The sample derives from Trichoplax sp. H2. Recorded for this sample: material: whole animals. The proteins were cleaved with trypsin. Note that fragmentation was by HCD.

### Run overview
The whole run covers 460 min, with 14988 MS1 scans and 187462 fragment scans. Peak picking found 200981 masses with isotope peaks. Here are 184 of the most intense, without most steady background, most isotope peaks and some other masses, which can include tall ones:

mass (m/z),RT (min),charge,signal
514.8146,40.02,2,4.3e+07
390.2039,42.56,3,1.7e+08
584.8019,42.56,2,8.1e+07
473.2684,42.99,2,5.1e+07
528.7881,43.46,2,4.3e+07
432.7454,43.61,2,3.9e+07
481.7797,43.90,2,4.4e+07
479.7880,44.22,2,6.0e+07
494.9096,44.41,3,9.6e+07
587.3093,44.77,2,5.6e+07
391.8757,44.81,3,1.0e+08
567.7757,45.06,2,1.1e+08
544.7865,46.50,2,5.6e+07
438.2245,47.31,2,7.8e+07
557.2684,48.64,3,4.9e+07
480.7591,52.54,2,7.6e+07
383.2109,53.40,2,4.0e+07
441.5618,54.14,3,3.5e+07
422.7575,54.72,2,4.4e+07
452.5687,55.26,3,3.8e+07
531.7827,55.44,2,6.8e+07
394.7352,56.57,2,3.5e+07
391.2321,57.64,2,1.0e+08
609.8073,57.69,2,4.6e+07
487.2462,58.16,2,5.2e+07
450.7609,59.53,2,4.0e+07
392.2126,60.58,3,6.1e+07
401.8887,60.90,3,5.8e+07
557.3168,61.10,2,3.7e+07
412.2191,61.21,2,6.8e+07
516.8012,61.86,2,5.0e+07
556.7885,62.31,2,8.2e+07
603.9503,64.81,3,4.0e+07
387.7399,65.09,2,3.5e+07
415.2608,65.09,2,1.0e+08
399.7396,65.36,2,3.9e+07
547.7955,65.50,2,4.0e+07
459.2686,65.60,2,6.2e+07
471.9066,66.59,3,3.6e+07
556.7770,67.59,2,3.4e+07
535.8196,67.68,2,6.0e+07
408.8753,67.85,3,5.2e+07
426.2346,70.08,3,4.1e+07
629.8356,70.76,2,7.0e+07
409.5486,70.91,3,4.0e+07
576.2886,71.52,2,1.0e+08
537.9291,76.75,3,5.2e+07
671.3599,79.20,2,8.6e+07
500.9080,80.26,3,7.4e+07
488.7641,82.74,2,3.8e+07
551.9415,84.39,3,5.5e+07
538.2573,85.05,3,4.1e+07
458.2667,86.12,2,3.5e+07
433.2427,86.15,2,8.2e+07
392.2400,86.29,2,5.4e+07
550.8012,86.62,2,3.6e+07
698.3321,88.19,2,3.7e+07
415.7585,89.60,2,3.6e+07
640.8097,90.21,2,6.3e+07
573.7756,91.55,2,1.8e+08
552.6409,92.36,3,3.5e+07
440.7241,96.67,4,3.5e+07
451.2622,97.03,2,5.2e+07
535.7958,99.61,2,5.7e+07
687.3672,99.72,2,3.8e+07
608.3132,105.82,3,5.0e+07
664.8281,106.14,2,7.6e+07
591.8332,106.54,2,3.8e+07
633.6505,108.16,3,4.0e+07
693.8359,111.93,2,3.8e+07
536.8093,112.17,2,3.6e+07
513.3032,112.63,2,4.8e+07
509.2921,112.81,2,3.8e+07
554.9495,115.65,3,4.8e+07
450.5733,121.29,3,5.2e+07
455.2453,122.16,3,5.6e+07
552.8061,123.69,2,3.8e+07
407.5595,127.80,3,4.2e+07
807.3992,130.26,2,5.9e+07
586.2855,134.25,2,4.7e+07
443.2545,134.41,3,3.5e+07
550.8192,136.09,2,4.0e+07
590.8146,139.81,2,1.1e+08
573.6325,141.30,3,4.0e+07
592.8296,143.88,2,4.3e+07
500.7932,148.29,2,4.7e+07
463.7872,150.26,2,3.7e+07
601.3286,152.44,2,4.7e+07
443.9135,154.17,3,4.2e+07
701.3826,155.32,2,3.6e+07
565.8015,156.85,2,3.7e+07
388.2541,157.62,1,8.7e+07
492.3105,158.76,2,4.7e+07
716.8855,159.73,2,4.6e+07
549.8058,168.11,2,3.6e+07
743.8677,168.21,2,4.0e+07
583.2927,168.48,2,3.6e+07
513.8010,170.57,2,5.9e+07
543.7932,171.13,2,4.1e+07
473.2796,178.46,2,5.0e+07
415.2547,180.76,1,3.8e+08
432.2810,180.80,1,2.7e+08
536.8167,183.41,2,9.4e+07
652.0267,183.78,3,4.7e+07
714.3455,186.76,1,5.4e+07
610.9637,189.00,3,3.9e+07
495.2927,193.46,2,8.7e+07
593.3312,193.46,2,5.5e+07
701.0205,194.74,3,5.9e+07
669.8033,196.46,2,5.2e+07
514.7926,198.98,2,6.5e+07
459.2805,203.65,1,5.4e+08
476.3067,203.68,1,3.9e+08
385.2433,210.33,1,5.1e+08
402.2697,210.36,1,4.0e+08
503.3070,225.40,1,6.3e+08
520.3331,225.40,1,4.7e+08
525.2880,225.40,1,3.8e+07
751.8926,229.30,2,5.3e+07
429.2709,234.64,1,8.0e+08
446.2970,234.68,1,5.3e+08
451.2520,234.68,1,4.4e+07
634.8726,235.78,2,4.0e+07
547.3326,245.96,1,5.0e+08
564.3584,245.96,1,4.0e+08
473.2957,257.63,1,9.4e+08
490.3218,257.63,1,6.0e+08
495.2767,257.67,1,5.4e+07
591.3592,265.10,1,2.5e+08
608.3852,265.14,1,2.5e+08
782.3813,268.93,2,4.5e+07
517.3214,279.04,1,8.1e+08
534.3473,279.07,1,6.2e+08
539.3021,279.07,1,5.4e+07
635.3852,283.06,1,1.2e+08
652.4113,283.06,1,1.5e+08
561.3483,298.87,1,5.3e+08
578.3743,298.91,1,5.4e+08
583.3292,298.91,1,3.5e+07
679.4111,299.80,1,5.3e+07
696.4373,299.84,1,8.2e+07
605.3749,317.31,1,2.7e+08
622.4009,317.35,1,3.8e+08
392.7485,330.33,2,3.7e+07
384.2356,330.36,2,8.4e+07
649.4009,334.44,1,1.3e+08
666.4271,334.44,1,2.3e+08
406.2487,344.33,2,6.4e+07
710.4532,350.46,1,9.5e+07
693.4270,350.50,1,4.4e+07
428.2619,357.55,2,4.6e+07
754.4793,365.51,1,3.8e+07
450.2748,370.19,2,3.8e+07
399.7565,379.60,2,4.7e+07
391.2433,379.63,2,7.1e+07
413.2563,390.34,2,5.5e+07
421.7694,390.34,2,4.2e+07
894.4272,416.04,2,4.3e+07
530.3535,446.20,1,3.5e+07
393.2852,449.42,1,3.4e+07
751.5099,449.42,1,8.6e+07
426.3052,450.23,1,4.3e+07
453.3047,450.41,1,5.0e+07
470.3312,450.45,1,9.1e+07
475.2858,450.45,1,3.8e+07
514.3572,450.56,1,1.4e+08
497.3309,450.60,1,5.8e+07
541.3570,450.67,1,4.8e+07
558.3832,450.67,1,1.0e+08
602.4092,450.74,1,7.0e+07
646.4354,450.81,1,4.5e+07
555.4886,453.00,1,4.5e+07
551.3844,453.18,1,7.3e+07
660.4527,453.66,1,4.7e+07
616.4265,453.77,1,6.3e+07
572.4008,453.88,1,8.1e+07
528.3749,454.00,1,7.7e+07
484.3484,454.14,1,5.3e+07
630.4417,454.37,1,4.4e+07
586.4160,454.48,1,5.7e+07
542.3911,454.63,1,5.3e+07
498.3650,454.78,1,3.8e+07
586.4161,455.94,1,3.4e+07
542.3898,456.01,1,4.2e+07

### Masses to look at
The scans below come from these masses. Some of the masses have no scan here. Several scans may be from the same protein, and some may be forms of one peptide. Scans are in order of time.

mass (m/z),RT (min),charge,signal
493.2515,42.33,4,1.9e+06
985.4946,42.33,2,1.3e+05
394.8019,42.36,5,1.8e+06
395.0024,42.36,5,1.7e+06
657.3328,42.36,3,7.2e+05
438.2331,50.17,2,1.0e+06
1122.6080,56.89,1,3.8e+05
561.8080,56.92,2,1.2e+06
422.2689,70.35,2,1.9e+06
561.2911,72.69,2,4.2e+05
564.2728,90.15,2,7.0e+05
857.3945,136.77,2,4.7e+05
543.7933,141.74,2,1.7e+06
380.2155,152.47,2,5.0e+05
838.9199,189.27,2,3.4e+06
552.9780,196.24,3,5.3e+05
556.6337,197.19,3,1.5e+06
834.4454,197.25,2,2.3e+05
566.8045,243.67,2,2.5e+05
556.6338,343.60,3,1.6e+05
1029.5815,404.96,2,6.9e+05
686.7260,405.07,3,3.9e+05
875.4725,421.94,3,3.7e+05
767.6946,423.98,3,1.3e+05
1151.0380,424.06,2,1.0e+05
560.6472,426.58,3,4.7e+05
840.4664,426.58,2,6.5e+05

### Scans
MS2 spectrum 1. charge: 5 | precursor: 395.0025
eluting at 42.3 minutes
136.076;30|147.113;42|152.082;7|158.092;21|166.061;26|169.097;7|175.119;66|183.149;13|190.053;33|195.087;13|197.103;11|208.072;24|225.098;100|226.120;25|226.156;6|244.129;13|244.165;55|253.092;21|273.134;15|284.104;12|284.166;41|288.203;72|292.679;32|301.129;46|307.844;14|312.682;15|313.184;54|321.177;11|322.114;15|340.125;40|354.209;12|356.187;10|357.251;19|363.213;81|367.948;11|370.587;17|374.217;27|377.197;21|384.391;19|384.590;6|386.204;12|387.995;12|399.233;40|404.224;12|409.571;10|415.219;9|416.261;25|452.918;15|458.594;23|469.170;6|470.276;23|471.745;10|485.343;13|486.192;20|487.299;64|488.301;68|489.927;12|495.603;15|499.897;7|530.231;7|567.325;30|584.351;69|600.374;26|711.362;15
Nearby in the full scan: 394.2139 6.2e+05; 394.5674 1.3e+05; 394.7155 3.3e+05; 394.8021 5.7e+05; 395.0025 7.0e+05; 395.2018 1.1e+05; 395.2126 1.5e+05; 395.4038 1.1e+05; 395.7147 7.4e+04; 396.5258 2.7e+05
Sequence: SHDEQFRDKDKPAQIR picked at isotope +1 - 99%
Source protein: T-complex protein 1 subunit delta (TRIADDRAFT_63418, B3SAB2, Trichoplax adhaerens)
Assigned peaks: {"y1": 175.119, "y2": 288.203, "y3": 416.261, "y4": 487.299, "y5": 584.351, "y5^2": 292.679, "y10^3": 409.571, "y11^3": 458.594, "b2": 225.098, "b3": 340.125, "b4": 469.170, "y1-NH3": 158.092, "y3-NH3": 399.233, "y4-NH3": 470.276, "y5-NH3": 567.325, "y5-NH3^2": 284.166, "b3-H2O": 322.114, "a2": 197.103, "internal-PA": 169.097, "internal-KP": 226.156, "internal-DK": 244.129, "internal-HD": 253.092, "internal-AQI": 313.184}

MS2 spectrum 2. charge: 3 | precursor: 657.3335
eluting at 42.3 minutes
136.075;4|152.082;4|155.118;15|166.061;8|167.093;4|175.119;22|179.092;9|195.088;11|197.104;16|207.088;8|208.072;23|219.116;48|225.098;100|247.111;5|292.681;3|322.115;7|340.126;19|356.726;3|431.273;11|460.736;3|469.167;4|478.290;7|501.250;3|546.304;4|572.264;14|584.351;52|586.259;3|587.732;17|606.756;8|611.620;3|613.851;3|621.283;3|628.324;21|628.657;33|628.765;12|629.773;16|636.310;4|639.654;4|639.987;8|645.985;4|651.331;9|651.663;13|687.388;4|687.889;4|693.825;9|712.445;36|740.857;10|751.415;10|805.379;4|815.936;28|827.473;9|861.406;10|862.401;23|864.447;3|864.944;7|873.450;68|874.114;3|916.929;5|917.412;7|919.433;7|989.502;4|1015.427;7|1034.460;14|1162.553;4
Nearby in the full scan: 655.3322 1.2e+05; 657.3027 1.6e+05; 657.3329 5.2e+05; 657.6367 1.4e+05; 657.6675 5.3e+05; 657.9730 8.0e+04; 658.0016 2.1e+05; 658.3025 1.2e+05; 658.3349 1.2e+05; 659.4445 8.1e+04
Sequence: SHDEQFRDKDKPAQIR - 99%
Source protein: T-complex protein 1 subunit delta (TRIADDRAFT_63418, B3SAB2, Trichoplax adhaerens)
Assigned peaks: {"y1": 175.119, "y5": 584.351, "y5^2": 292.681, "y6": 712.445, "y6^2": 356.726, "y7": 827.473, "y8^2": 478.290, "y10^2": 613.851, "y11^2": 687.388, "y12^2": 751.415, "y13^2": 815.936, "y14^2": 873.450, "y15^3": 628.324, "b2": 225.098, "b3": 340.126, "b4": 469.167, "b8": 1015.427, "b9^2": 572.264, "b10^2": 629.773, "b11^2": 693.825, "y14-H2O^2": 864.447, "y14-NH3^2": 864.944, "b2-H2O": 207.088, "b3-H2O": 322.115, "a2": 197.104, "precursor-H2O^3": 651.331, "precursor-NH3^3": 651.663, "y15^3 iso1": 628.657, "y11^2 iso1": 687.889}
Probably co-isolated: M[Oxidation]VNEAEQYKAEDDKQR, 3+, precursor 657.30. Ions: b2 247.111, y3 431.273, y4 546.304, y7 861.406, y8 989.502

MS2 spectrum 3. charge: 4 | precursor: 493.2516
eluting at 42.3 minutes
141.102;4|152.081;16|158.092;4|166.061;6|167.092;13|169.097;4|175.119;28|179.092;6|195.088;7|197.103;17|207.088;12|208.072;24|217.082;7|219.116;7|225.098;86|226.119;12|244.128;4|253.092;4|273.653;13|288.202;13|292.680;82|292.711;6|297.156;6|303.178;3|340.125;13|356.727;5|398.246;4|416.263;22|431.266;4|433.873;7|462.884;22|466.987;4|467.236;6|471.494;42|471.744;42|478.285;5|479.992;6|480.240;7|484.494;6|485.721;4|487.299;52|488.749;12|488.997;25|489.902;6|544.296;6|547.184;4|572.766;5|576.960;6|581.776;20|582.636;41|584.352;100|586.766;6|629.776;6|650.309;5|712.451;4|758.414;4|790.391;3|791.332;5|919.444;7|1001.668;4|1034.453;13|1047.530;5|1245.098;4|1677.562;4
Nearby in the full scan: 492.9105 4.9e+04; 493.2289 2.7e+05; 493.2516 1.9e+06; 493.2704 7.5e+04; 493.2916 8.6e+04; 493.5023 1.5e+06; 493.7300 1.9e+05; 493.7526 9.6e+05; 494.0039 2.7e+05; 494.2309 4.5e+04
The same neutral mass as scan 2, in a different charge state and at about the same time. Recurring here: scan 2's b3, b10^2, y1, y5, y5^2, y6, y6^2 and y8^2.
Sequence: SHDEQFRDKDKPAQIR - 99%
Source protein: T-complex protein 1 subunit delta (TRIADDRAFT_63418, B3SAB2, Trichoplax adhaerens)
Assigned peaks: {"y1": 175.119, "y2": 288.202, "y3": 416.263, "y4": 487.299, "y5": 584.352, "y5^2": 292.680, "y6": 712.451, "y6^2": 356.727, "y8^2": 478.285, "y13^3": 544.296, "y14^3": 582.636, "y15^4": 471.494, "b2": 225.098, "b3": 340.125, "b10^2": 629.776, "b11^3": 462.884, "y1-NH3": 158.092, "b2-H2O": 207.088, "a2": 197.103, "precursor-H2O^4": 488.749, "precursor-NH3^4": 488.997, "internal-PA-CO": 141.102, "internal-PA": 169.097, "internal-DK": 244.128, "internal-HD": 253.092, "internal-PAQ": 297.156, "y15^4 iso1": 471.744}

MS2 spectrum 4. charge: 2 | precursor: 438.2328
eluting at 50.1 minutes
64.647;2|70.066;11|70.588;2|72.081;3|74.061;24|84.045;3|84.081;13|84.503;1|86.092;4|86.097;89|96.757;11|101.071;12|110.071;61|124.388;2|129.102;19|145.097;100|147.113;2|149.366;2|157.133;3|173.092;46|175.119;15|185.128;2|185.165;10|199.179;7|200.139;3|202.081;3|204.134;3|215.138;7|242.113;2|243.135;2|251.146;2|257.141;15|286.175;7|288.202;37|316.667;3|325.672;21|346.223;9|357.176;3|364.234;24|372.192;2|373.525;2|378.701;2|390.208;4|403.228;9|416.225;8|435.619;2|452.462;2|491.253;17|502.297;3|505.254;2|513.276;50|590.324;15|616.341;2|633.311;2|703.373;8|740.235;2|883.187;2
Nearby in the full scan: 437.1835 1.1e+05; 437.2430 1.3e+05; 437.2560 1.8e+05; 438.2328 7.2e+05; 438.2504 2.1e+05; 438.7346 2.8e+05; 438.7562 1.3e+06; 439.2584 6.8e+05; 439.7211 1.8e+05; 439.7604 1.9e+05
Sequence: TASNVDLR - 99%
Source protein: T-complex protein 1 subunit delta (TRIADDRAFT_63418, B3SAB2, Trichoplax adhaerens)
Assigned peaks: {"y1": 175.119, "y2": 288.202, "y3": 403.228, "y4": 502.297, "y5": 616.341, "y6": 703.373, "b2": 173.092, "y7-H2O^2": 378.701, "b3-H2O": 242.113, "a1": 74.061, "a2": 145.097, "internal-SN": 202.081, "imm V": 72.081, "imm L/I": 86.097}

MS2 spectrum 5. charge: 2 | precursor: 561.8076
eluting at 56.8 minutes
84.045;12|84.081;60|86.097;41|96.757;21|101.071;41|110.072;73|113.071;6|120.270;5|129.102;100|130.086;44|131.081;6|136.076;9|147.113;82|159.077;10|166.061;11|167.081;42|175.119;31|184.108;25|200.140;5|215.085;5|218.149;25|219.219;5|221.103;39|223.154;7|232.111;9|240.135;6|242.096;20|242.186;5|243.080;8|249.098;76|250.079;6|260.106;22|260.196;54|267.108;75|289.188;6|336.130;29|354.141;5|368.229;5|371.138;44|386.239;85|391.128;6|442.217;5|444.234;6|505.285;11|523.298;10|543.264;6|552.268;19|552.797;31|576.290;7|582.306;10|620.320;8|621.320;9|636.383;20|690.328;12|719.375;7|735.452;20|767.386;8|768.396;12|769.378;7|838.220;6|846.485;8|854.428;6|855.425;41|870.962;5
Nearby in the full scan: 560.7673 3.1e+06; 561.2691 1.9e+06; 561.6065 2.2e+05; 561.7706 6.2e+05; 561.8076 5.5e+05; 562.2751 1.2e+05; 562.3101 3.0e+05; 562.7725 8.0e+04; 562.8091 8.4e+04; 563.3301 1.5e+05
Sequence: QMQVLHPAAK - 99%
Source protein: T-complex protein 1 subunit delta (TRIADDRAFT_63418, B3SAB2, Trichoplax adhaerens)
Assigned peaks: {"y1": 147.113, "y2": 218.149, "y3": 289.188, "y4": 386.239, "y5": 523.298, "y6": 636.383, "y7": 735.452, "y7^2": 368.229, "b2": 260.106, "y1-H2O": 129.102, "y1-NH3": 130.086, "y2-H2O": 200.140, "y8-NH3": 846.485, "b2-H2O": 242.096, "b2-NH3": 243.080, "b3-NH3": 371.138, "b5-H2O": 582.306, "b8-H2O^2": 444.234, "a1": 101.071, "a2": 232.111, "precursor-H2O^2": 552.797, "internal-PAA": 240.135, "imm Q-NH3": 84.045, "imm K-NH3": 84.081, "imm L/I": 86.097, "imm H": 110.072}

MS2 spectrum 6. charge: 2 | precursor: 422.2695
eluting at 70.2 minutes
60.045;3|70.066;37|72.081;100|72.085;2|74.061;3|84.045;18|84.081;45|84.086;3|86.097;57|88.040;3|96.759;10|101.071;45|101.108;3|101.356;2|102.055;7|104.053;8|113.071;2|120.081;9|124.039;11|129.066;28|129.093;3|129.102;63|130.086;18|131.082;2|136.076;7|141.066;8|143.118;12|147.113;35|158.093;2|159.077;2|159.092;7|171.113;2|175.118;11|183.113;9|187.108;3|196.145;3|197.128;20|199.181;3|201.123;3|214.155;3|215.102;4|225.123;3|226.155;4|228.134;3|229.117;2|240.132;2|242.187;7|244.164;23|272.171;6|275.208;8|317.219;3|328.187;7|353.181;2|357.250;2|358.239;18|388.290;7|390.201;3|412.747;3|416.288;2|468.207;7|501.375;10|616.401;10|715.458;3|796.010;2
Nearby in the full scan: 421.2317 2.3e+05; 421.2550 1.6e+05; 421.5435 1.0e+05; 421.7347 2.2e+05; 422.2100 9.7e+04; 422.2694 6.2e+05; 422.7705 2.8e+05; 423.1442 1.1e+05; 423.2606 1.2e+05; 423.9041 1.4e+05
Sequence: GAVDLLKK - 99%
Source protein: T-complex protein 1 subunit delta (TRIADDRAFT_63418, B3SAB2, Trichoplax adhaerens)
Assigned peaks: {"y1": 147.113, "y2": 275.208, "y3": 388.290, "y4": 501.375, "y5": 616.401, "y6^2": 358.239, "b2": 129.066, "b3": 228.134, "y1-H2O": 129.102, "y1-NH3": 130.086, "a2": 101.071, "internal-AV-CO": 143.118, "internal-AV": 171.113, "internal-VD-CO": 187.108, "internal-DL-CO": 201.123, "internal-VD": 215.102, "internal-DL": 229.117, "internal-LK": 242.187, "internal-VDL": 328.187, "imm V": 72.081, "imm K-NH3": 84.081, "imm L/I": 86.097, "imm D": 88.040, "imm K": 101.108}

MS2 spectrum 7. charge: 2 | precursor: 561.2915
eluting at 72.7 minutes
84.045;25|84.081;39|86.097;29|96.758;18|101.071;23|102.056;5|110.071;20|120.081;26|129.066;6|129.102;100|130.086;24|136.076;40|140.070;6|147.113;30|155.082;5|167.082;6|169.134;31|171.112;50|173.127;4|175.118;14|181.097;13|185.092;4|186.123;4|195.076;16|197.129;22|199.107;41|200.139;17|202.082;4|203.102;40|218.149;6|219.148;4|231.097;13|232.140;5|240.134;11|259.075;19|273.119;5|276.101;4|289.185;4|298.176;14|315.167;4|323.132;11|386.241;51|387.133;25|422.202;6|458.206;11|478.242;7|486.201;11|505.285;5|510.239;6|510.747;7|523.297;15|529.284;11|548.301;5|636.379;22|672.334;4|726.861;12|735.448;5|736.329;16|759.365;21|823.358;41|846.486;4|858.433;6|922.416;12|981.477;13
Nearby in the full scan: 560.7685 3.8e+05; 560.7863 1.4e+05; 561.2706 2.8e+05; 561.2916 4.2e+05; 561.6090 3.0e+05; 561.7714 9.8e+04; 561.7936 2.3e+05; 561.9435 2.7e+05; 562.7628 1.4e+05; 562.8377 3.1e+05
Relative to scan 5, the neutral mass is about 1.03 Da lighter. Recurring here: that scan's y1, y2, y3, y4, y5, y6 and y7. Moved by the same mass: scan 5's b2 to 259.075.
Sequence: [Gln->pyro-Glu]-QM[Oxidation]QVLHPAAK - 99%
Source protein: T-complex protein 1 subunit delta (TRIADDRAFT_63418, B3SAB2, Trichoplax adhaerens)
Assigned peaks: {"y1": 147.113, "y2": 218.149, "y3": 289.185, "y4": 386.241, "y5": 523.297, "y6": 636.379, "y7": 735.448, "b2": 259.075, "b3": 387.133, "b4": 486.201, "y1-H2O": 129.102, "y1-NH3": 130.086, "y2-H2O": 200.139, "y8-NH3": 846.486, "b2-CH4SO": 195.076, "b3-CH4SO": 323.132, "b4-CH4SO": 422.202, "a1": 84.045, "a4": 458.206, "internal-PAA": 240.134, "imm K-NH3": 84.081, "imm L/I": 86.097, "imm Q": 101.071, "imm H": 110.071}

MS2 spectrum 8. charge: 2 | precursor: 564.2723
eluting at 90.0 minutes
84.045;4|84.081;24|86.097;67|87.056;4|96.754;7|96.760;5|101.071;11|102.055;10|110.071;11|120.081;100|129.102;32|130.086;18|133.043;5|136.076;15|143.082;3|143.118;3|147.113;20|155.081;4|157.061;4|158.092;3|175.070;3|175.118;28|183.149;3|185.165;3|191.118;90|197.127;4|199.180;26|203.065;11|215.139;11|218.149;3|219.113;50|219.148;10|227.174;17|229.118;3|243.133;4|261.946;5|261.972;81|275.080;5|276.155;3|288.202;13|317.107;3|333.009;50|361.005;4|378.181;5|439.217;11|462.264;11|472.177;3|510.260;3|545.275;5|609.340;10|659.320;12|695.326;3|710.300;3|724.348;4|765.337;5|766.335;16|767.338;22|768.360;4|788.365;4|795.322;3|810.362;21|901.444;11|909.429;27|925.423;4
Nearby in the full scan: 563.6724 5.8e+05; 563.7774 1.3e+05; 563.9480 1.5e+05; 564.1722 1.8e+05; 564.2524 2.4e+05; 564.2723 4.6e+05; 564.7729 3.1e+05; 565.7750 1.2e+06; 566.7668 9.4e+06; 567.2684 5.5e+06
Sequence: AFVDNAAYEK - 99%
Source protein: Transmembrane protein 214 (TRIADDRAFT_58240, B3S190, Trichoplax adhaerens)
Assigned peaks: {"y1": 147.113, "y2": 276.155, "y3": 439.217, "y4": 510.260, "y7": 810.362, "y8": 909.429, "b2": 219.113, "y1-H2O": 129.102, "y1-NH3": 130.086, "a2": 191.118, "imm E-H2O": 84.045, "imm K-NH3": 84.081, "imm N": 87.056, "imm E": 102.055, "imm F": 120.081, "imm Y": 136.076}

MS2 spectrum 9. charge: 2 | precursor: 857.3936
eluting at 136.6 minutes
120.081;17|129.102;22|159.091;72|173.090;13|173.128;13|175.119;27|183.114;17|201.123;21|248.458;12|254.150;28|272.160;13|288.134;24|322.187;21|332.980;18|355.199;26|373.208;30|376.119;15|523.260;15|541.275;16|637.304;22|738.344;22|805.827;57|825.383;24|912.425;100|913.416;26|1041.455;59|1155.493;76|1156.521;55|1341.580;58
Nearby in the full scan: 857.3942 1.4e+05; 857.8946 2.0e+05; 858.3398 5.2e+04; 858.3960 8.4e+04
Sequence: LSATWNESSTNSNFR - 99%
Source protein: Uncharacterized protein (TRIADDRAFT_51891, B3RL62, Trichoplax adhaerens)
Assigned peaks: {"y1": 175.119, "y2": 322.187, "y4": 523.260, "y5": 637.304, "y7": 825.383, "y9": 1041.455, "y10": 1155.493, "y11": 1341.580, "b2": 201.123, "b3": 272.160, "b4": 373.208, "b2-H2O": 183.114, "b3-H2O": 254.150, "b4-H2O": 355.199, "b5-H2O": 541.275, "a2": 173.128, "internal-AT": 173.090, "internal-TW": 288.134, "imm F": 120.081, "imm W": 159.091}

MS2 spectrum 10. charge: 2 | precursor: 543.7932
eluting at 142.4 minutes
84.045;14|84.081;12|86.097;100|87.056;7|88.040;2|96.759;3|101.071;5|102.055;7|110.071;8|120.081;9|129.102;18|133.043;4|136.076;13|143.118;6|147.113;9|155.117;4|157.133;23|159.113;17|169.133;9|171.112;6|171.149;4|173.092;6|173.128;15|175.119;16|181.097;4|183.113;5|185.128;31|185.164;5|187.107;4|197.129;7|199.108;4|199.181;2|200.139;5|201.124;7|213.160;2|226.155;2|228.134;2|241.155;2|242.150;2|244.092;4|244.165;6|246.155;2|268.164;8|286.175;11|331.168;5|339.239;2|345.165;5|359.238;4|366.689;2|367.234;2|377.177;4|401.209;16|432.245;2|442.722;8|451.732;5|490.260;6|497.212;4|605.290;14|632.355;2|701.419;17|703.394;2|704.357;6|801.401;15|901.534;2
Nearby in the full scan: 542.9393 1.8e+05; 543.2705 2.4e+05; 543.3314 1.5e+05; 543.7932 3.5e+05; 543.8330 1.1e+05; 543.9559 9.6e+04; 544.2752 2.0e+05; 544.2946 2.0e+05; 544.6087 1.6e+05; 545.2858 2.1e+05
Sequence: LATPVDLSDR - 99%
Source protein: T-complex protein 1 subunit delta (TRIADDRAFT_63418, B3SAB2, Trichoplax adhaerens)
Assigned peaks: {"y1": 175.119, "y3": 377.177, "y4": 490.260, "y5": 605.290, "y6": 704.357, "y7": 801.401, "y7^2": 401.209, "y8^2": 451.732, "b2": 185.128, "b3": 286.175, "y8-H2O^2": 442.722, "b3-H2O": 268.164, "a2": 157.133, "internal-PV-CO": 169.133, "internal-TP-CO": 171.112, "internal-AT": 173.092, "internal-LS-CO": 173.128, "internal-TP-H2O": 181.097, "internal-LS-H2O": 183.113, "internal-PV": 197.129, "internal-TP": 199.108, "internal-LS": 201.124, "imm L/I": 86.097, "imm D": 88.040}
Probably co-isolated: HGSTNINEAAC[Carbamidomethyl]LLAR, 3+, precursor 542.94. Ions: y2 246.155, y3 359.238, b5 497.212, y5 632.355, y6 703.394

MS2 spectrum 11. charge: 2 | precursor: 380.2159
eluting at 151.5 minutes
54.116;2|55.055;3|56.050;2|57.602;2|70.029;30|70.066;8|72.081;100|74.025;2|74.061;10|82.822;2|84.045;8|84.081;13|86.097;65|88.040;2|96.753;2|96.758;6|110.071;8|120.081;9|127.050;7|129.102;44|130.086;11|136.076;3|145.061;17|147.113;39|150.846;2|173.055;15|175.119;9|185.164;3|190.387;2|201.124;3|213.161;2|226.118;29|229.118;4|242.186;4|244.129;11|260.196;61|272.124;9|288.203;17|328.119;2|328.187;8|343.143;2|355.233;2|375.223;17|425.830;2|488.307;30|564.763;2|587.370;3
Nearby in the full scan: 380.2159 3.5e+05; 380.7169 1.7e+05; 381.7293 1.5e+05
Sequence: DGVLDLK - 99%
Source protein: E2F/DP family winged-helix DNA-binding domain-containing protein (TRIADDRAFT_50818, B3S7H0, Trichoplax adhaerens)
Assigned peaks: {"y1": 147.113, "y2": 260.196, "y3": 375.223, "y4": 488.307, "y5": 587.370, "b2": 173.055, "b3": 272.124, "y1-H2O": 129.102, "y1-NH3": 130.086, "y2-H2O": 242.186, "a1": 88.040, "a2": 145.061, "a3": 244.129, "internal-VL-CO": 185.164, "internal-LD-CO": 201.124, "internal-VL": 213.161, "internal-LD": 229.118, "internal-VLD": 328.187, "imm V": 72.081, "imm K-NH3": 84.081, "imm L/I": 86.097}

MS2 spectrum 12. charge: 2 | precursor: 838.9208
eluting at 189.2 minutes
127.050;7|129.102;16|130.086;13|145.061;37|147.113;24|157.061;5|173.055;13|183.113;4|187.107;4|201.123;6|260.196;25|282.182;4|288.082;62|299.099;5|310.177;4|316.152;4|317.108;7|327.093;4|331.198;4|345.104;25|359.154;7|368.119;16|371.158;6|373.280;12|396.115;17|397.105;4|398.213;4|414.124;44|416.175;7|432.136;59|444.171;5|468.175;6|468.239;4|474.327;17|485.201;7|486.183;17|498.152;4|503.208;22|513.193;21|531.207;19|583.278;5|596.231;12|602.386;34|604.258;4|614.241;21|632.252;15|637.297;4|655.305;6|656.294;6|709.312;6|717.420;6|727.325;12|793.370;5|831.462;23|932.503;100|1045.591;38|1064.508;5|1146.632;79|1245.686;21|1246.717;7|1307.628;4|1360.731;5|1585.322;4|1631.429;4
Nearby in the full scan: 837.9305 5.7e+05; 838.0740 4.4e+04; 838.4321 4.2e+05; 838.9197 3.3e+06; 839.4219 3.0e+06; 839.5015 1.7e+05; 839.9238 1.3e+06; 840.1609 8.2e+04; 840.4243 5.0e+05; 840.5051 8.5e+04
Sequence: SGN[Deamidated]GDVTITNDGATILK - 98%
Source protein: T-complex protein 1 subunit delta (TRIADDRAFT_63418, B3SAB2, Trichoplax adhaerens)
Assigned peaks: {"y1": 147.113, "y2": 260.196, "y3": 373.280, "y4": 474.327, "y6": 602.386, "y7": 717.420, "y8": 831.462, "y9": 932.503, "y10": 1045.591, "y11": 1146.632, "y13": 1360.731, "b2": 145.061, "b4": 317.108, "b5": 432.136, "b6": 531.207, "b7": 632.252, "y1-H2O": 129.102, "y1-NH3": 130.086, "b2-H2O": 127.050, "b4-H2O": 299.099, "b5-H2O": 414.124, "b6-H2O": 513.193, "b7-H2O": 614.241, "b8-H2O": 727.325, "a6": 503.208, "a7": 604.258, "internal-GN[Deamidated]": 173.055, "internal-VT-H2O": 183.113, "internal-VT": 201.123, "internal-N[Deamidated]GD": 288.082, "internal-DVT": 316.152, "internal-GN[Deamidated]GD": 345.104}

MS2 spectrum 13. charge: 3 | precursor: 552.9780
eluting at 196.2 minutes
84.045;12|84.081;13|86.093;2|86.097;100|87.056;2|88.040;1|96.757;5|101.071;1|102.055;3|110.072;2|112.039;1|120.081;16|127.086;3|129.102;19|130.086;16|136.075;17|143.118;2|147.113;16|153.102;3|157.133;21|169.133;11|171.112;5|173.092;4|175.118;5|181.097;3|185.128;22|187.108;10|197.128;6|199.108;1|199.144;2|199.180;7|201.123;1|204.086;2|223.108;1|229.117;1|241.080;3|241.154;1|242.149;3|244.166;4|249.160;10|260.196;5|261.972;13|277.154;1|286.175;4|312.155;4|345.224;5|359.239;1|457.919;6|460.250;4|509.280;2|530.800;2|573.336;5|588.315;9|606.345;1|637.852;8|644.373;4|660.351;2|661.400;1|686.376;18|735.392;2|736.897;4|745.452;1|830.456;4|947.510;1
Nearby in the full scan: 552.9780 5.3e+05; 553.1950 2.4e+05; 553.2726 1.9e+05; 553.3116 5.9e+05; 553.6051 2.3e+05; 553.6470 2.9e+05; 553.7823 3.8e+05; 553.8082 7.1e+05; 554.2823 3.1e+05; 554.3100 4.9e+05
Compared with scan 10, the neutral mass is about 570.34 Da heavier. Shared peaks include scan 10's b2 and b3. Moved by the same mass, divided by the ion's charge: that scan's y1 to 745.452 (y6 here), y3 to 947.510 (y8 here), y7^2 to 686.376 (y12^2 here), y8^2 to 736.897 (y13^2 here).
Sequence: LATPVDLSDRESLLK - 99%
Source protein: T-complex protein 1 subunit delta (TRIADDRAFT_63418, B3SAB2, Trichoplax adhaerens)
Assigned peaks: {"y1": 147.113, "y2": 260.196, "y6": 745.452, "y8": 947.510, "y9^2": 530.800, "y10^2": 588.315, "y11^2": 637.852, "y12^2": 686.376, "y12^3": 457.919, "y13^2": 736.897, "b2": 185.128, "b3": 286.175, "y1-H2O": 129.102, "y1-NH3": 130.086, "a2": 157.133, "internal-PV-CO": 169.133, "internal-TP-CO": 171.112, "internal-AT": 173.092, "internal-TP-H2O": 181.097, "internal-PV": 197.128, "internal-TP": 199.108, "internal-LS": 201.123, "internal-DL": 229.117, "internal-PVD": 312.155, "imm E-H2O": 84.045, "imm K-NH3": 84.081, "imm L/I": 86.097, "imm D": 88.040, "imm E": 102.055}

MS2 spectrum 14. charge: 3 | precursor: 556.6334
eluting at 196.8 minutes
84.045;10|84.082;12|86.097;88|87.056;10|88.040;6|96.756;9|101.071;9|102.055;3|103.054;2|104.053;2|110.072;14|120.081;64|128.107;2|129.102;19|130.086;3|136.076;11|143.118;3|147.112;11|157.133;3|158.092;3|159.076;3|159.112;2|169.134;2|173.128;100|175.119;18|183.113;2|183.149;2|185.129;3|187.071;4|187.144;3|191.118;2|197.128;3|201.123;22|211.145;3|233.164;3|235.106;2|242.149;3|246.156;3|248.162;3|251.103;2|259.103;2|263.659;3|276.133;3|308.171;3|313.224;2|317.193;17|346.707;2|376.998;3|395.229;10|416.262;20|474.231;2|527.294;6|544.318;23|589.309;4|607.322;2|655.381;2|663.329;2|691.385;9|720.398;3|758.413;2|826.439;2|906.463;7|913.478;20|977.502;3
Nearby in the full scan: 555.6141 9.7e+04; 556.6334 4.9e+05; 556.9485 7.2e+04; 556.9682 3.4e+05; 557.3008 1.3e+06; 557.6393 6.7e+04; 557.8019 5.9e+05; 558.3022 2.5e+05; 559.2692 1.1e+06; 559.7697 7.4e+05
Sequence: GIHPTTIADAFQVAAR - 99%
Source protein: T-complex protein 1 subunit delta (TRIADDRAFT_63418, B3SAB2, Trichoplax adhaerens)
Assigned peaks: {"y1": 175.119, "y2": 246.156, "y3": 317.193, "y4": 416.262, "y5": 544.318, "y6": 691.385, "b3": 308.171, "b6": 607.322, "b7": 720.398, "b9": 906.463, "b10": 977.502, "y1-NH3": 158.092, "y5-NH3": 527.294, "b6-H2O": 589.309, "a2": 143.118, "internal-IA-CO": 157.133, "internal-AD-CO": 159.076, "internal-IA": 185.129, "internal-AD": 187.071, "internal-VAA": 242.149, "internal-FQ": 276.133, "imm Q-NH3": 84.045, "imm L/I": 86.097, "imm D": 88.040, "imm Q": 101.071, "imm H": 110.072, "imm F": 120.081}
Probably co-isolated: SLSGNFLFTK, 2+, precursor 557.30. Ions: y1 147.112, b2 201.123, y2 248.162, y3 395.229, y5 655.381, y7 826.439, y8 913.478

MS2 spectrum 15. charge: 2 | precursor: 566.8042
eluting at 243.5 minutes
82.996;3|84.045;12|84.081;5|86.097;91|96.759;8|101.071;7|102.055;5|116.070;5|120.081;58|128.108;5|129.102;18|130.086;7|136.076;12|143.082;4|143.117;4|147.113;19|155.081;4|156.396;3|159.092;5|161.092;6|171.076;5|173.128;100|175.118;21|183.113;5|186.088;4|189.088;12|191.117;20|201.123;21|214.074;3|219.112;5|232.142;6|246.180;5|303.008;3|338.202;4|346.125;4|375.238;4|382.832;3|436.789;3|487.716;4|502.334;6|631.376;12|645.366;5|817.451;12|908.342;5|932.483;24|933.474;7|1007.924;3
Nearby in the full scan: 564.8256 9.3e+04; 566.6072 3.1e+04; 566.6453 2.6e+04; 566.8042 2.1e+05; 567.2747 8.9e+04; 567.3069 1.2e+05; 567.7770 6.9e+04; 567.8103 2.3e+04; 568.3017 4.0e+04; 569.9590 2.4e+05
Sequence: TVDWETLIR - 99%
Source protein: Uncharacterized protein (TRIADDRAFT_51891, B3RL62, Trichoplax adhaerens)
Assigned peaks: {"y1": 175.118, "y4": 502.334, "y5": 631.376, "y6": 817.451, "y7": 932.483, "b2": 201.123, "b2-H2O": 183.113, "a2": 173.128, "imm E-H2O": 84.045, "imm L/I": 86.097, "imm E": 102.055, "imm W": 159.092}

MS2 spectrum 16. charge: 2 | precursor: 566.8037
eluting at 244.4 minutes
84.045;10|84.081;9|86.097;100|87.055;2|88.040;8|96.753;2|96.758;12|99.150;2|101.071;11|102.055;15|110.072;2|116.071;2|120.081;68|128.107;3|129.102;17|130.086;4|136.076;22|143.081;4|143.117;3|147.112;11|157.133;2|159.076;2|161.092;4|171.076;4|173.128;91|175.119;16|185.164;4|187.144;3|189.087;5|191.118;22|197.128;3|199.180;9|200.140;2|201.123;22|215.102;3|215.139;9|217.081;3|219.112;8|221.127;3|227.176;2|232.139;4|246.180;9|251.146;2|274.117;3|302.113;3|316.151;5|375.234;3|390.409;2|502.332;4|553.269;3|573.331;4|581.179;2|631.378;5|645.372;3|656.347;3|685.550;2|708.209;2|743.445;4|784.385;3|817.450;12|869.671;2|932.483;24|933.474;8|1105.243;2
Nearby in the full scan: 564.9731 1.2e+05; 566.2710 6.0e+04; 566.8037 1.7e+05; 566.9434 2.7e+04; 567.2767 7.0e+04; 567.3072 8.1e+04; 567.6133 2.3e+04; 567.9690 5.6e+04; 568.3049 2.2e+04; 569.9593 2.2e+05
The same precursor as scan 15. The peaks in common include that scan's b2, y1, y4, y5, y6 and y7.
Sequence: TVDWETLIR - 99%
Source protein: Uncharacterized protein (TRIADDRAFT_51891, B3RL62, Trichoplax adhaerens)
Assigned peaks: {"y1": 175.119, "y4": 502.332, "y5": 631.378, "y6": 817.450, "y7": 932.483, "b2": 201.123, "b3": 316.151, "a2": 173.128, "internal-TL-CO": 187.144, "internal-TL-H2O": 197.128, "internal-LI-CO": 199.180, "internal-VD": 215.102, "internal-TL": 215.139, "internal-LI": 227.176, "internal-DW-CO": 274.117, "internal-DW": 302.113, "imm E-H2O": 84.045, "imm L/I": 86.097, "imm D": 88.040, "imm E": 102.055}

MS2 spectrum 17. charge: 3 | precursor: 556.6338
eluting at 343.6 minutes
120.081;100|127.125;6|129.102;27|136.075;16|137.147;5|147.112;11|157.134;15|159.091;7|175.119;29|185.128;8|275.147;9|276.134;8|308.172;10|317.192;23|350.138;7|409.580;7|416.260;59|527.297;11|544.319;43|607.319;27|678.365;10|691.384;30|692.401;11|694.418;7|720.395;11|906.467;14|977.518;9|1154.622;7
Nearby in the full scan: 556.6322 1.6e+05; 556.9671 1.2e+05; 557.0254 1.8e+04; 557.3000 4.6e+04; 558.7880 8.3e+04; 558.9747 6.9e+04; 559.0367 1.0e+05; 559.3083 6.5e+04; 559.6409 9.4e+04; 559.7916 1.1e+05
The same precursor as scan 14, but 147 min later. The peaks in common include scan 14's b3, b6, b9, y1, y3, y4, y5 and y6.
Sequence: GIHPTTIADAFQVAAR - 99%
Source protein: T-complex protein 1 subunit delta (TRIADDRAFT_63418, B3SAB2, Trichoplax adhaerens)
Assigned peaks: {"y1": 175.119, "y3": 317.192, "y4": 416.260, "y5": 544.319, "y6": 691.384, "b3": 308.172, "b6": 607.319, "b9": 906.467, "y5-NH3": 527.297, "internal-IA-CO": 157.134, "internal-IA": 185.128, "internal-FQ": 276.134, "imm F": 120.081}

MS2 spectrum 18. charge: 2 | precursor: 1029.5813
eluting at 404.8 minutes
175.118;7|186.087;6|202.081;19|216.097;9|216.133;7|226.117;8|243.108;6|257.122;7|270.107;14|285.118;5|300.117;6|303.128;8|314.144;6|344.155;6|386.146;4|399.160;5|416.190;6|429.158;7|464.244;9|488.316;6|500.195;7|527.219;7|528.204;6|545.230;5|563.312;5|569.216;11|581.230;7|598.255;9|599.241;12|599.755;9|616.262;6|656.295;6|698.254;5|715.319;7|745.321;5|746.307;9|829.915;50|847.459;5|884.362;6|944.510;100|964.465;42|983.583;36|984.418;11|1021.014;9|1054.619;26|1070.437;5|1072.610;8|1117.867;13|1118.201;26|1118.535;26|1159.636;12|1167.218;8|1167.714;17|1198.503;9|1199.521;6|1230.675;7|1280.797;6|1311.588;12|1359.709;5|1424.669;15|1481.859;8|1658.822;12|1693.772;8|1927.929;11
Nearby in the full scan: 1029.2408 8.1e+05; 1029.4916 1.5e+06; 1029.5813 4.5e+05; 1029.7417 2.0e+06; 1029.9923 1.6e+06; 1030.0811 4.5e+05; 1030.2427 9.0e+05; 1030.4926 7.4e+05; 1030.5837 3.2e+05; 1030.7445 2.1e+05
Sequence: VVSQYSNLLAPIAVDSILR - 90%
Source protein: T-complex protein 1 subunit delta (TRIADDRAFT_63418, B3SAB2, Trichoplax adhaerens)
Assigned peaks: {"y1": 175.118, "y4": 488.316, "y9": 983.583, "y10": 1054.619, "y11": 1167.714, "y12": 1280.797, "y14": 1481.859}
Probably co-isolated: SNTGGQAFPQC[Carbamidomethyl]VFDHWQILPGDPSDEASKPGQVVSTTR, 4+, precursor 1029.24. Ions: b2 202.081, b3 303.128, y4 464.244, b6 545.230, y5 563.312, b7 616.262, y8 847.459, y9 944.510, y10 1072.610, y11 1159.636, y12 1230.675, y13 1359.709, y16 1658.822, y19 1927.929

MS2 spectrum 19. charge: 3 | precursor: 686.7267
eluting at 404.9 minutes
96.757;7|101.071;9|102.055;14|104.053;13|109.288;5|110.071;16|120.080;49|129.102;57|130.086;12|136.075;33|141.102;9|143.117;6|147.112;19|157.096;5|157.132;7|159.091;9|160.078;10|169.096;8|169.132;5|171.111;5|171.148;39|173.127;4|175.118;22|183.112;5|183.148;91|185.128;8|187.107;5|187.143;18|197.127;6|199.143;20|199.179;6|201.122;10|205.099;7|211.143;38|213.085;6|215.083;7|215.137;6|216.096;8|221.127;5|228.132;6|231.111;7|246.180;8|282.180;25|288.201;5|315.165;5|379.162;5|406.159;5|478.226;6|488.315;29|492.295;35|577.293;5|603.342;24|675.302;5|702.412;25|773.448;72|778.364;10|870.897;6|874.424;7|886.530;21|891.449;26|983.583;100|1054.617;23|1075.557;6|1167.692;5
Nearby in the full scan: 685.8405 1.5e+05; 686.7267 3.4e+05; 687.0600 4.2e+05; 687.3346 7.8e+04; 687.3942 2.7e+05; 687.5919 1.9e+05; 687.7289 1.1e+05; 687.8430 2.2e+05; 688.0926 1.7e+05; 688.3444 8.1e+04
Same neutral mass as scan 18, at another charge and at about the same time. Shared peaks include that scan's y1, y4, y9, y10 and y11.
Sequence: VVSQYSNLLAPIAVDSILR - 99%
Source protein: T-complex protein 1 subunit delta (TRIADDRAFT_63418, B3SAB2, Trichoplax adhaerens)
Assigned peaks: {"y1": 175.118, "y2": 288.201, "y4": 488.315, "y5": 603.342, "y6": 702.412, "y7": 773.448, "y8": 886.530, "y9": 983.583, "y9^2": 492.295, "y10": 1054.617, "y11": 1167.692, "b2": 199.143, "b5": 577.293, "b7": 778.364, "b8": 891.449, "b8-NH3": 874.424, "a2": 171.148, "internal-AP-CO": 141.102, "internal-AV-CO": 143.117, "internal-LA-CO": 157.132, "internal-AP": 169.096, "internal-AV": 171.111, "internal-SI-CO": 173.127, "internal-SI-H2O": 183.112, "internal-PI-CO": 183.148, "internal-LA": 185.128, "internal-VS": 187.107, "internal-SI": 201.122, "internal-PI": 211.143, "internal-SQ": 216.096, "internal-NL": 228.132, "internal-LAP": 282.180, "internal-VSQ": 315.165, "internal-VSQY": 478.226, "imm Q": 101.071, "imm Y": 136.075}

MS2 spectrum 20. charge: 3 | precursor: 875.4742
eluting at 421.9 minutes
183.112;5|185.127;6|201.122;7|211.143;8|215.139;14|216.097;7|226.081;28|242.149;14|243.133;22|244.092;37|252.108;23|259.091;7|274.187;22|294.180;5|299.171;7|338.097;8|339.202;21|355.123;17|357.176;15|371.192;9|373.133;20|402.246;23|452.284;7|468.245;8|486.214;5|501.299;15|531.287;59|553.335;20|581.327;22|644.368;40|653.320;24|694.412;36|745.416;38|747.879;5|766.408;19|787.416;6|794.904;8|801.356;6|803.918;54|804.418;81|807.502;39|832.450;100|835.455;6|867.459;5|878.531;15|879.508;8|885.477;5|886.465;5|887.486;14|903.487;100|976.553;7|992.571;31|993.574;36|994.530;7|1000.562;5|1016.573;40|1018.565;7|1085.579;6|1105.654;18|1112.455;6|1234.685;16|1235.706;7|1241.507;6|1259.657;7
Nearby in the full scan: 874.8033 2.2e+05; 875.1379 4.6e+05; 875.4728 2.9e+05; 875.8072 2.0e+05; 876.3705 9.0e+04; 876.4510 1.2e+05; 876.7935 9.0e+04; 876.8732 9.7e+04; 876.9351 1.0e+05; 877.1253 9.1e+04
Sequence: LPLQELIANLEENELASTIEQVR picked at isotope +2 - 99%
Source protein: Transmembrane protein 214 (TRIADDRAFT_58240, B3S190, Trichoplax adhaerens)
Assigned peaks: {"y2": 274.187, "y3": 402.246, "y4": 531.287, "y5": 644.368, "y6": 745.416, "y7": 832.450, "y8": 903.487, "y9": 1016.573, "y11": 1259.657, "b2": 211.143, "b4": 452.284, "b5": 581.327, "b6": 694.412, "b7": 807.502, "b8": 878.531, "b9": 992.571, "b10": 1105.654, "y8-H2O": 885.477, "y8-NH3": 886.465, "a5": 553.335, "internal-IA": 185.127, "internal-TI": 215.139, "internal-EN-CO": 216.097, "internal-EN-H2O": 226.081, "internal-LQ": 242.149, "internal-EL": 243.133, "internal-EN": 244.092, "internal-EE": 259.091, "internal-IAN": 299.171, "internal-PLQ": 339.202, "internal-EEN-H2O": 355.123, "internal-NLE": 357.176, "internal-LQE": 371.192, "internal-EEN": 373.133, "internal-PLQE": 468.245, "internal-NLEE": 486.214, "b9 iso1": 993.574}

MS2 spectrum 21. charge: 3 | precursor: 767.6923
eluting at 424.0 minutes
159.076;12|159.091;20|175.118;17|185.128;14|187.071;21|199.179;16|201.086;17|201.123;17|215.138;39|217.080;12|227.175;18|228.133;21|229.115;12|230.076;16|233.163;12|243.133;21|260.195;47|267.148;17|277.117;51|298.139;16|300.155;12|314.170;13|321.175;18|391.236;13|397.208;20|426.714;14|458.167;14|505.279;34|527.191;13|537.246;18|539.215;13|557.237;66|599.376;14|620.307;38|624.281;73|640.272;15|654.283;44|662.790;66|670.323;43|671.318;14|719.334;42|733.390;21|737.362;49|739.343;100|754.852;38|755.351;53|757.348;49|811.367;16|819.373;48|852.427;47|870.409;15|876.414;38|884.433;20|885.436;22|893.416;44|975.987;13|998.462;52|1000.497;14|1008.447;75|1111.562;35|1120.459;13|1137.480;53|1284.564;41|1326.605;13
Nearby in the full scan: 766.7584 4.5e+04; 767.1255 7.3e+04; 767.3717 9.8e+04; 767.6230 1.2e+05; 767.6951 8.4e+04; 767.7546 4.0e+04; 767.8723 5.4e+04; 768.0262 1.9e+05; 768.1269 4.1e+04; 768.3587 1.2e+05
Sequence: C[Carbamidomethyl]PEAVISIFFEDC[Carbamidomethyl]IDNMLK - 99%
Source protein: Transmembrane protein 214 (TRIADDRAFT_58240, B3S190, Trichoplax adhaerens)
Assigned peaks: {"y2": 260.195, "y3": 391.236, "y4": 505.279, "y5": 620.307, "y6": 733.390, "y7": 893.416, "y8": 1008.447, "y9": 1137.480, "y10": 1284.564, "b4": 458.167, "b5": 557.237, "b6": 670.323, "b7": 757.348, "y9-NH3": 1120.459, "b7-H2O": 739.343, "b8-H2O": 852.427, "internal-PEA": 298.139, "internal-EAV": 300.155, "internal-PEAV": 397.208, "internal-FFED": 539.215}

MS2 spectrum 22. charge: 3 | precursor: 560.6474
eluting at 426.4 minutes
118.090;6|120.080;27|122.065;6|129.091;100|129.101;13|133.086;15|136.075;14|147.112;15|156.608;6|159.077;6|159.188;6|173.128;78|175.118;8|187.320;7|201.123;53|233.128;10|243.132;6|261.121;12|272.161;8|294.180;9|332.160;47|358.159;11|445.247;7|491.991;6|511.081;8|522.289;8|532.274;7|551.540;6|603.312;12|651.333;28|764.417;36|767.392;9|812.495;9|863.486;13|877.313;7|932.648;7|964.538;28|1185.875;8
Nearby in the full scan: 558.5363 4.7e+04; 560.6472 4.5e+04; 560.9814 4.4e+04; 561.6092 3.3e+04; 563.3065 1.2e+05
Sequence: SLAPYAITVIEDLFK - 99%
Source protein: Transmembrane protein 214 (TRIADDRAFT_58240, B3S190, Trichoplax adhaerens)
Assigned peaks: {"y1": 147.112, "y2": 294.180, "y4": 522.289, "y5": 651.333, "y6": 764.417, "y7": 863.486, "y8": 964.538, "b2": 201.123, "b3": 272.161, "b5": 532.274, "b6": 603.312, "y1-H2O": 129.101, "a2": 173.128, "internal-PY-CO": 233.128, "internal-IE": 243.132, "internal-PY": 261.121, "internal-APY": 332.160, "internal-IED": 358.159, "imm F": 120.080, "imm Y": 136.075}

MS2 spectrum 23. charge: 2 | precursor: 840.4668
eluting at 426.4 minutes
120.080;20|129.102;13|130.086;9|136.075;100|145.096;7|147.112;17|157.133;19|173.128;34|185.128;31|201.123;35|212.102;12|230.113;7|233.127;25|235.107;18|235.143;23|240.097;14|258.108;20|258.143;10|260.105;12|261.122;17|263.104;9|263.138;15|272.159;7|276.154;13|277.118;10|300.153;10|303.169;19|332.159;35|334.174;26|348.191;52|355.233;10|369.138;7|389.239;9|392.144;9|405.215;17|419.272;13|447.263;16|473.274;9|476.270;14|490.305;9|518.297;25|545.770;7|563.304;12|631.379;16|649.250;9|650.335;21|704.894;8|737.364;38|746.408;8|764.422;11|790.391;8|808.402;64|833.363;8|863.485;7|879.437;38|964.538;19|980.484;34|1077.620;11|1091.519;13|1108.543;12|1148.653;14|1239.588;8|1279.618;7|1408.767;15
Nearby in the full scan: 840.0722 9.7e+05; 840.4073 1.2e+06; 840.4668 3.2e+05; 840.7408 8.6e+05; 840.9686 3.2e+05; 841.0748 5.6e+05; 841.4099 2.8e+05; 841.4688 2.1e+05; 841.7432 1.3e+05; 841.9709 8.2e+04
The same neutral mass as scan 22, in a different charge state and at about the same time. Shared peaks include scan 22's b2, b3, y1, y6, y7 and y8.
Sequence: SLAPYAITVIEDLFK - 99%
Source protein: Transmembrane protein 214 (TRIADDRAFT_58240, B3S190, Trichoplax adhaerens)
Assigned peaks: {"y1": 147.112, "y6": 764.422, "y7": 863.485, "y8": 964.538, "y9": 1077.620, "y10": 1148.653, "y12": 1408.767, "y12^2": 704.894, "b2": 201.123, "b3": 272.159, "y1-H2O": 129.102, "y1-NH3": 130.086, "y6-H2O": 746.408, "a2": 173.128, "internal-APY": 332.159, "imm F": 120.080, "imm Y": 136.075}
Probably co-isolated: LAYVALDFEQEMQTAASSSSLEK, 3+, precursor 840.07. Ions: b2 185.128, y2 276.154, b3 348.191, y3 389.239, y4 476.270, b5 518.297, y5 563.304, b6 631.379, y6 650.335, y7 737.364, y8 808.402, y9 879.437, y10 980.484, y11 1108.543, y12 1239.588, b11 1279.618

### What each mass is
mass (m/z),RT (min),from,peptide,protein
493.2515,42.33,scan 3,SHDEQFRDKDKPAQIR,T-complex protein 1 subunit delta (B3SAB2)
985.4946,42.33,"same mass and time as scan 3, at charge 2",SHDEQFRDKDKPAQIR,T-complex protein 1 subunit delta (B3SAB2)
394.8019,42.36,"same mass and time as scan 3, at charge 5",SHDEQFRDKDKPAQIR,T-complex protein 1 subunit delta (B3SAB2)
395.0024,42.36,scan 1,SHDEQFRDKDKPAQIR picked at isotope +1,T-complex protein 1 subunit delta (B3SAB2)
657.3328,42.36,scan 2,SHDEQFRDKDKPAQIR,T-complex protein 1 subunit delta (B3SAB2)
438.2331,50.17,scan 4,TASNVDLR,T-complex protein 1 subunit delta (B3SAB2)
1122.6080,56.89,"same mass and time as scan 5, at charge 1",QMQVLHPAAK,T-complex protein 1 subunit delta (B3SAB2)
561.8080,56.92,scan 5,QMQVLHPAAK,T-complex protein 1 subunit delta (B3SAB2)
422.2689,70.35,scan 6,GAVDLLKK,T-complex protein 1 subunit delta (B3SAB2)
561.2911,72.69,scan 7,[Gln->pyro-Glu]-QM[Oxidation]QVLHPAAK,T-complex protein 1 subunit delta (B3SAB2)
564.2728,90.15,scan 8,AFVDNAAYEK,Transmembrane protein 214 (B3S190)
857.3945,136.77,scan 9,LSATWNESSTNSNFR,Uncharacterized protein (B3RL62)
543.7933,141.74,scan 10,LATPVDLSDR,T-complex protein 1 subunit delta (B3SAB2)
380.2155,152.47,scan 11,DGVLDLK,E2F/DP family winged-helix DNA-binding domain-containing protein (B3S7H0)
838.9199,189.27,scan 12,SGN[Deamidated]GDVTITNDGATILK,T-complex protein 1 subunit delta (B3SAB2)
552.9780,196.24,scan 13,LATPVDLSDRESLLK,T-complex protein 1 subunit delta (B3SAB2)
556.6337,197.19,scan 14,GIHPTTIADAFQVAAR,T-complex protein 1 subunit delta (B3SAB2)
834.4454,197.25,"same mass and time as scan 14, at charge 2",GIHPTTIADAFQVAAR,T-complex protein 1 subunit delta (B3SAB2)
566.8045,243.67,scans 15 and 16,TVDWETLIR,Uncharacterized protein (B3RL62)
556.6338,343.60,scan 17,GIHPTTIADAFQVAAR,T-complex protein 1 subunit delta (B3SAB2)
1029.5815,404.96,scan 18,VVSQYSNLLAPIAVDSILR,T-complex protein 1 subunit delta (B3SAB2)
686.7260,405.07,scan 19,VVSQYSNLLAPIAVDSILR,T-complex protein 1 subunit delta (B3SAB2)
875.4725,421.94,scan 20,LPLQELIANLEENELASTIEQVR picked at isotope +2,Transmembrane protein 214 (B3S190)
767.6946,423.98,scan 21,C[Carbamidomethyl]PEAVISIFFEDC[Carbamidomethyl]IDNMLK,Transmembrane protein 214 (B3S190)
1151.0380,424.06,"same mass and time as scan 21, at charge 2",C[Carbamidomethyl]PEAVISIFFEDC[Carbamidomethyl]IDNMLK,Transmembrane protein 214 (B3S190)
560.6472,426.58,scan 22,SLAPYAITVIEDLFK,Transmembrane protein 214 (B3S190)
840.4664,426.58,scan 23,SLAPYAITVIEDLFK,Transmembrane protein 214 (B3S190)

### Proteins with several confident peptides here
- Scans 1, 2, 3, 4, 5, 6, 7, 10, 12, 13, 14, 17, 18 and 19: 9 peptides of T-complex protein 1 subunit delta (TRIADDRAFT_63418, B3SAB2, Trichoplax adhaerens). These scans cover residues 11-26, 55-81, 119-157, 167-185 and 191-198 of its 533 residues.
- Scans 8, 20, 21, 22 and 23: 4 peptides of Transmembrane protein 214 (TRIADDRAFT_58240, B3S190, Trichoplax adhaerens). These scans cover residues 60-82, 142-160, 239-253 and 342-351 of its 497 residues.
- Scans 9, 15 and 16: 2 peptides of Uncharacterized protein (TRIADDRAFT_51891, B3RL62, Trichoplax adhaerens). These scans cover residues 139-147 and 162-176 of its 335 residues.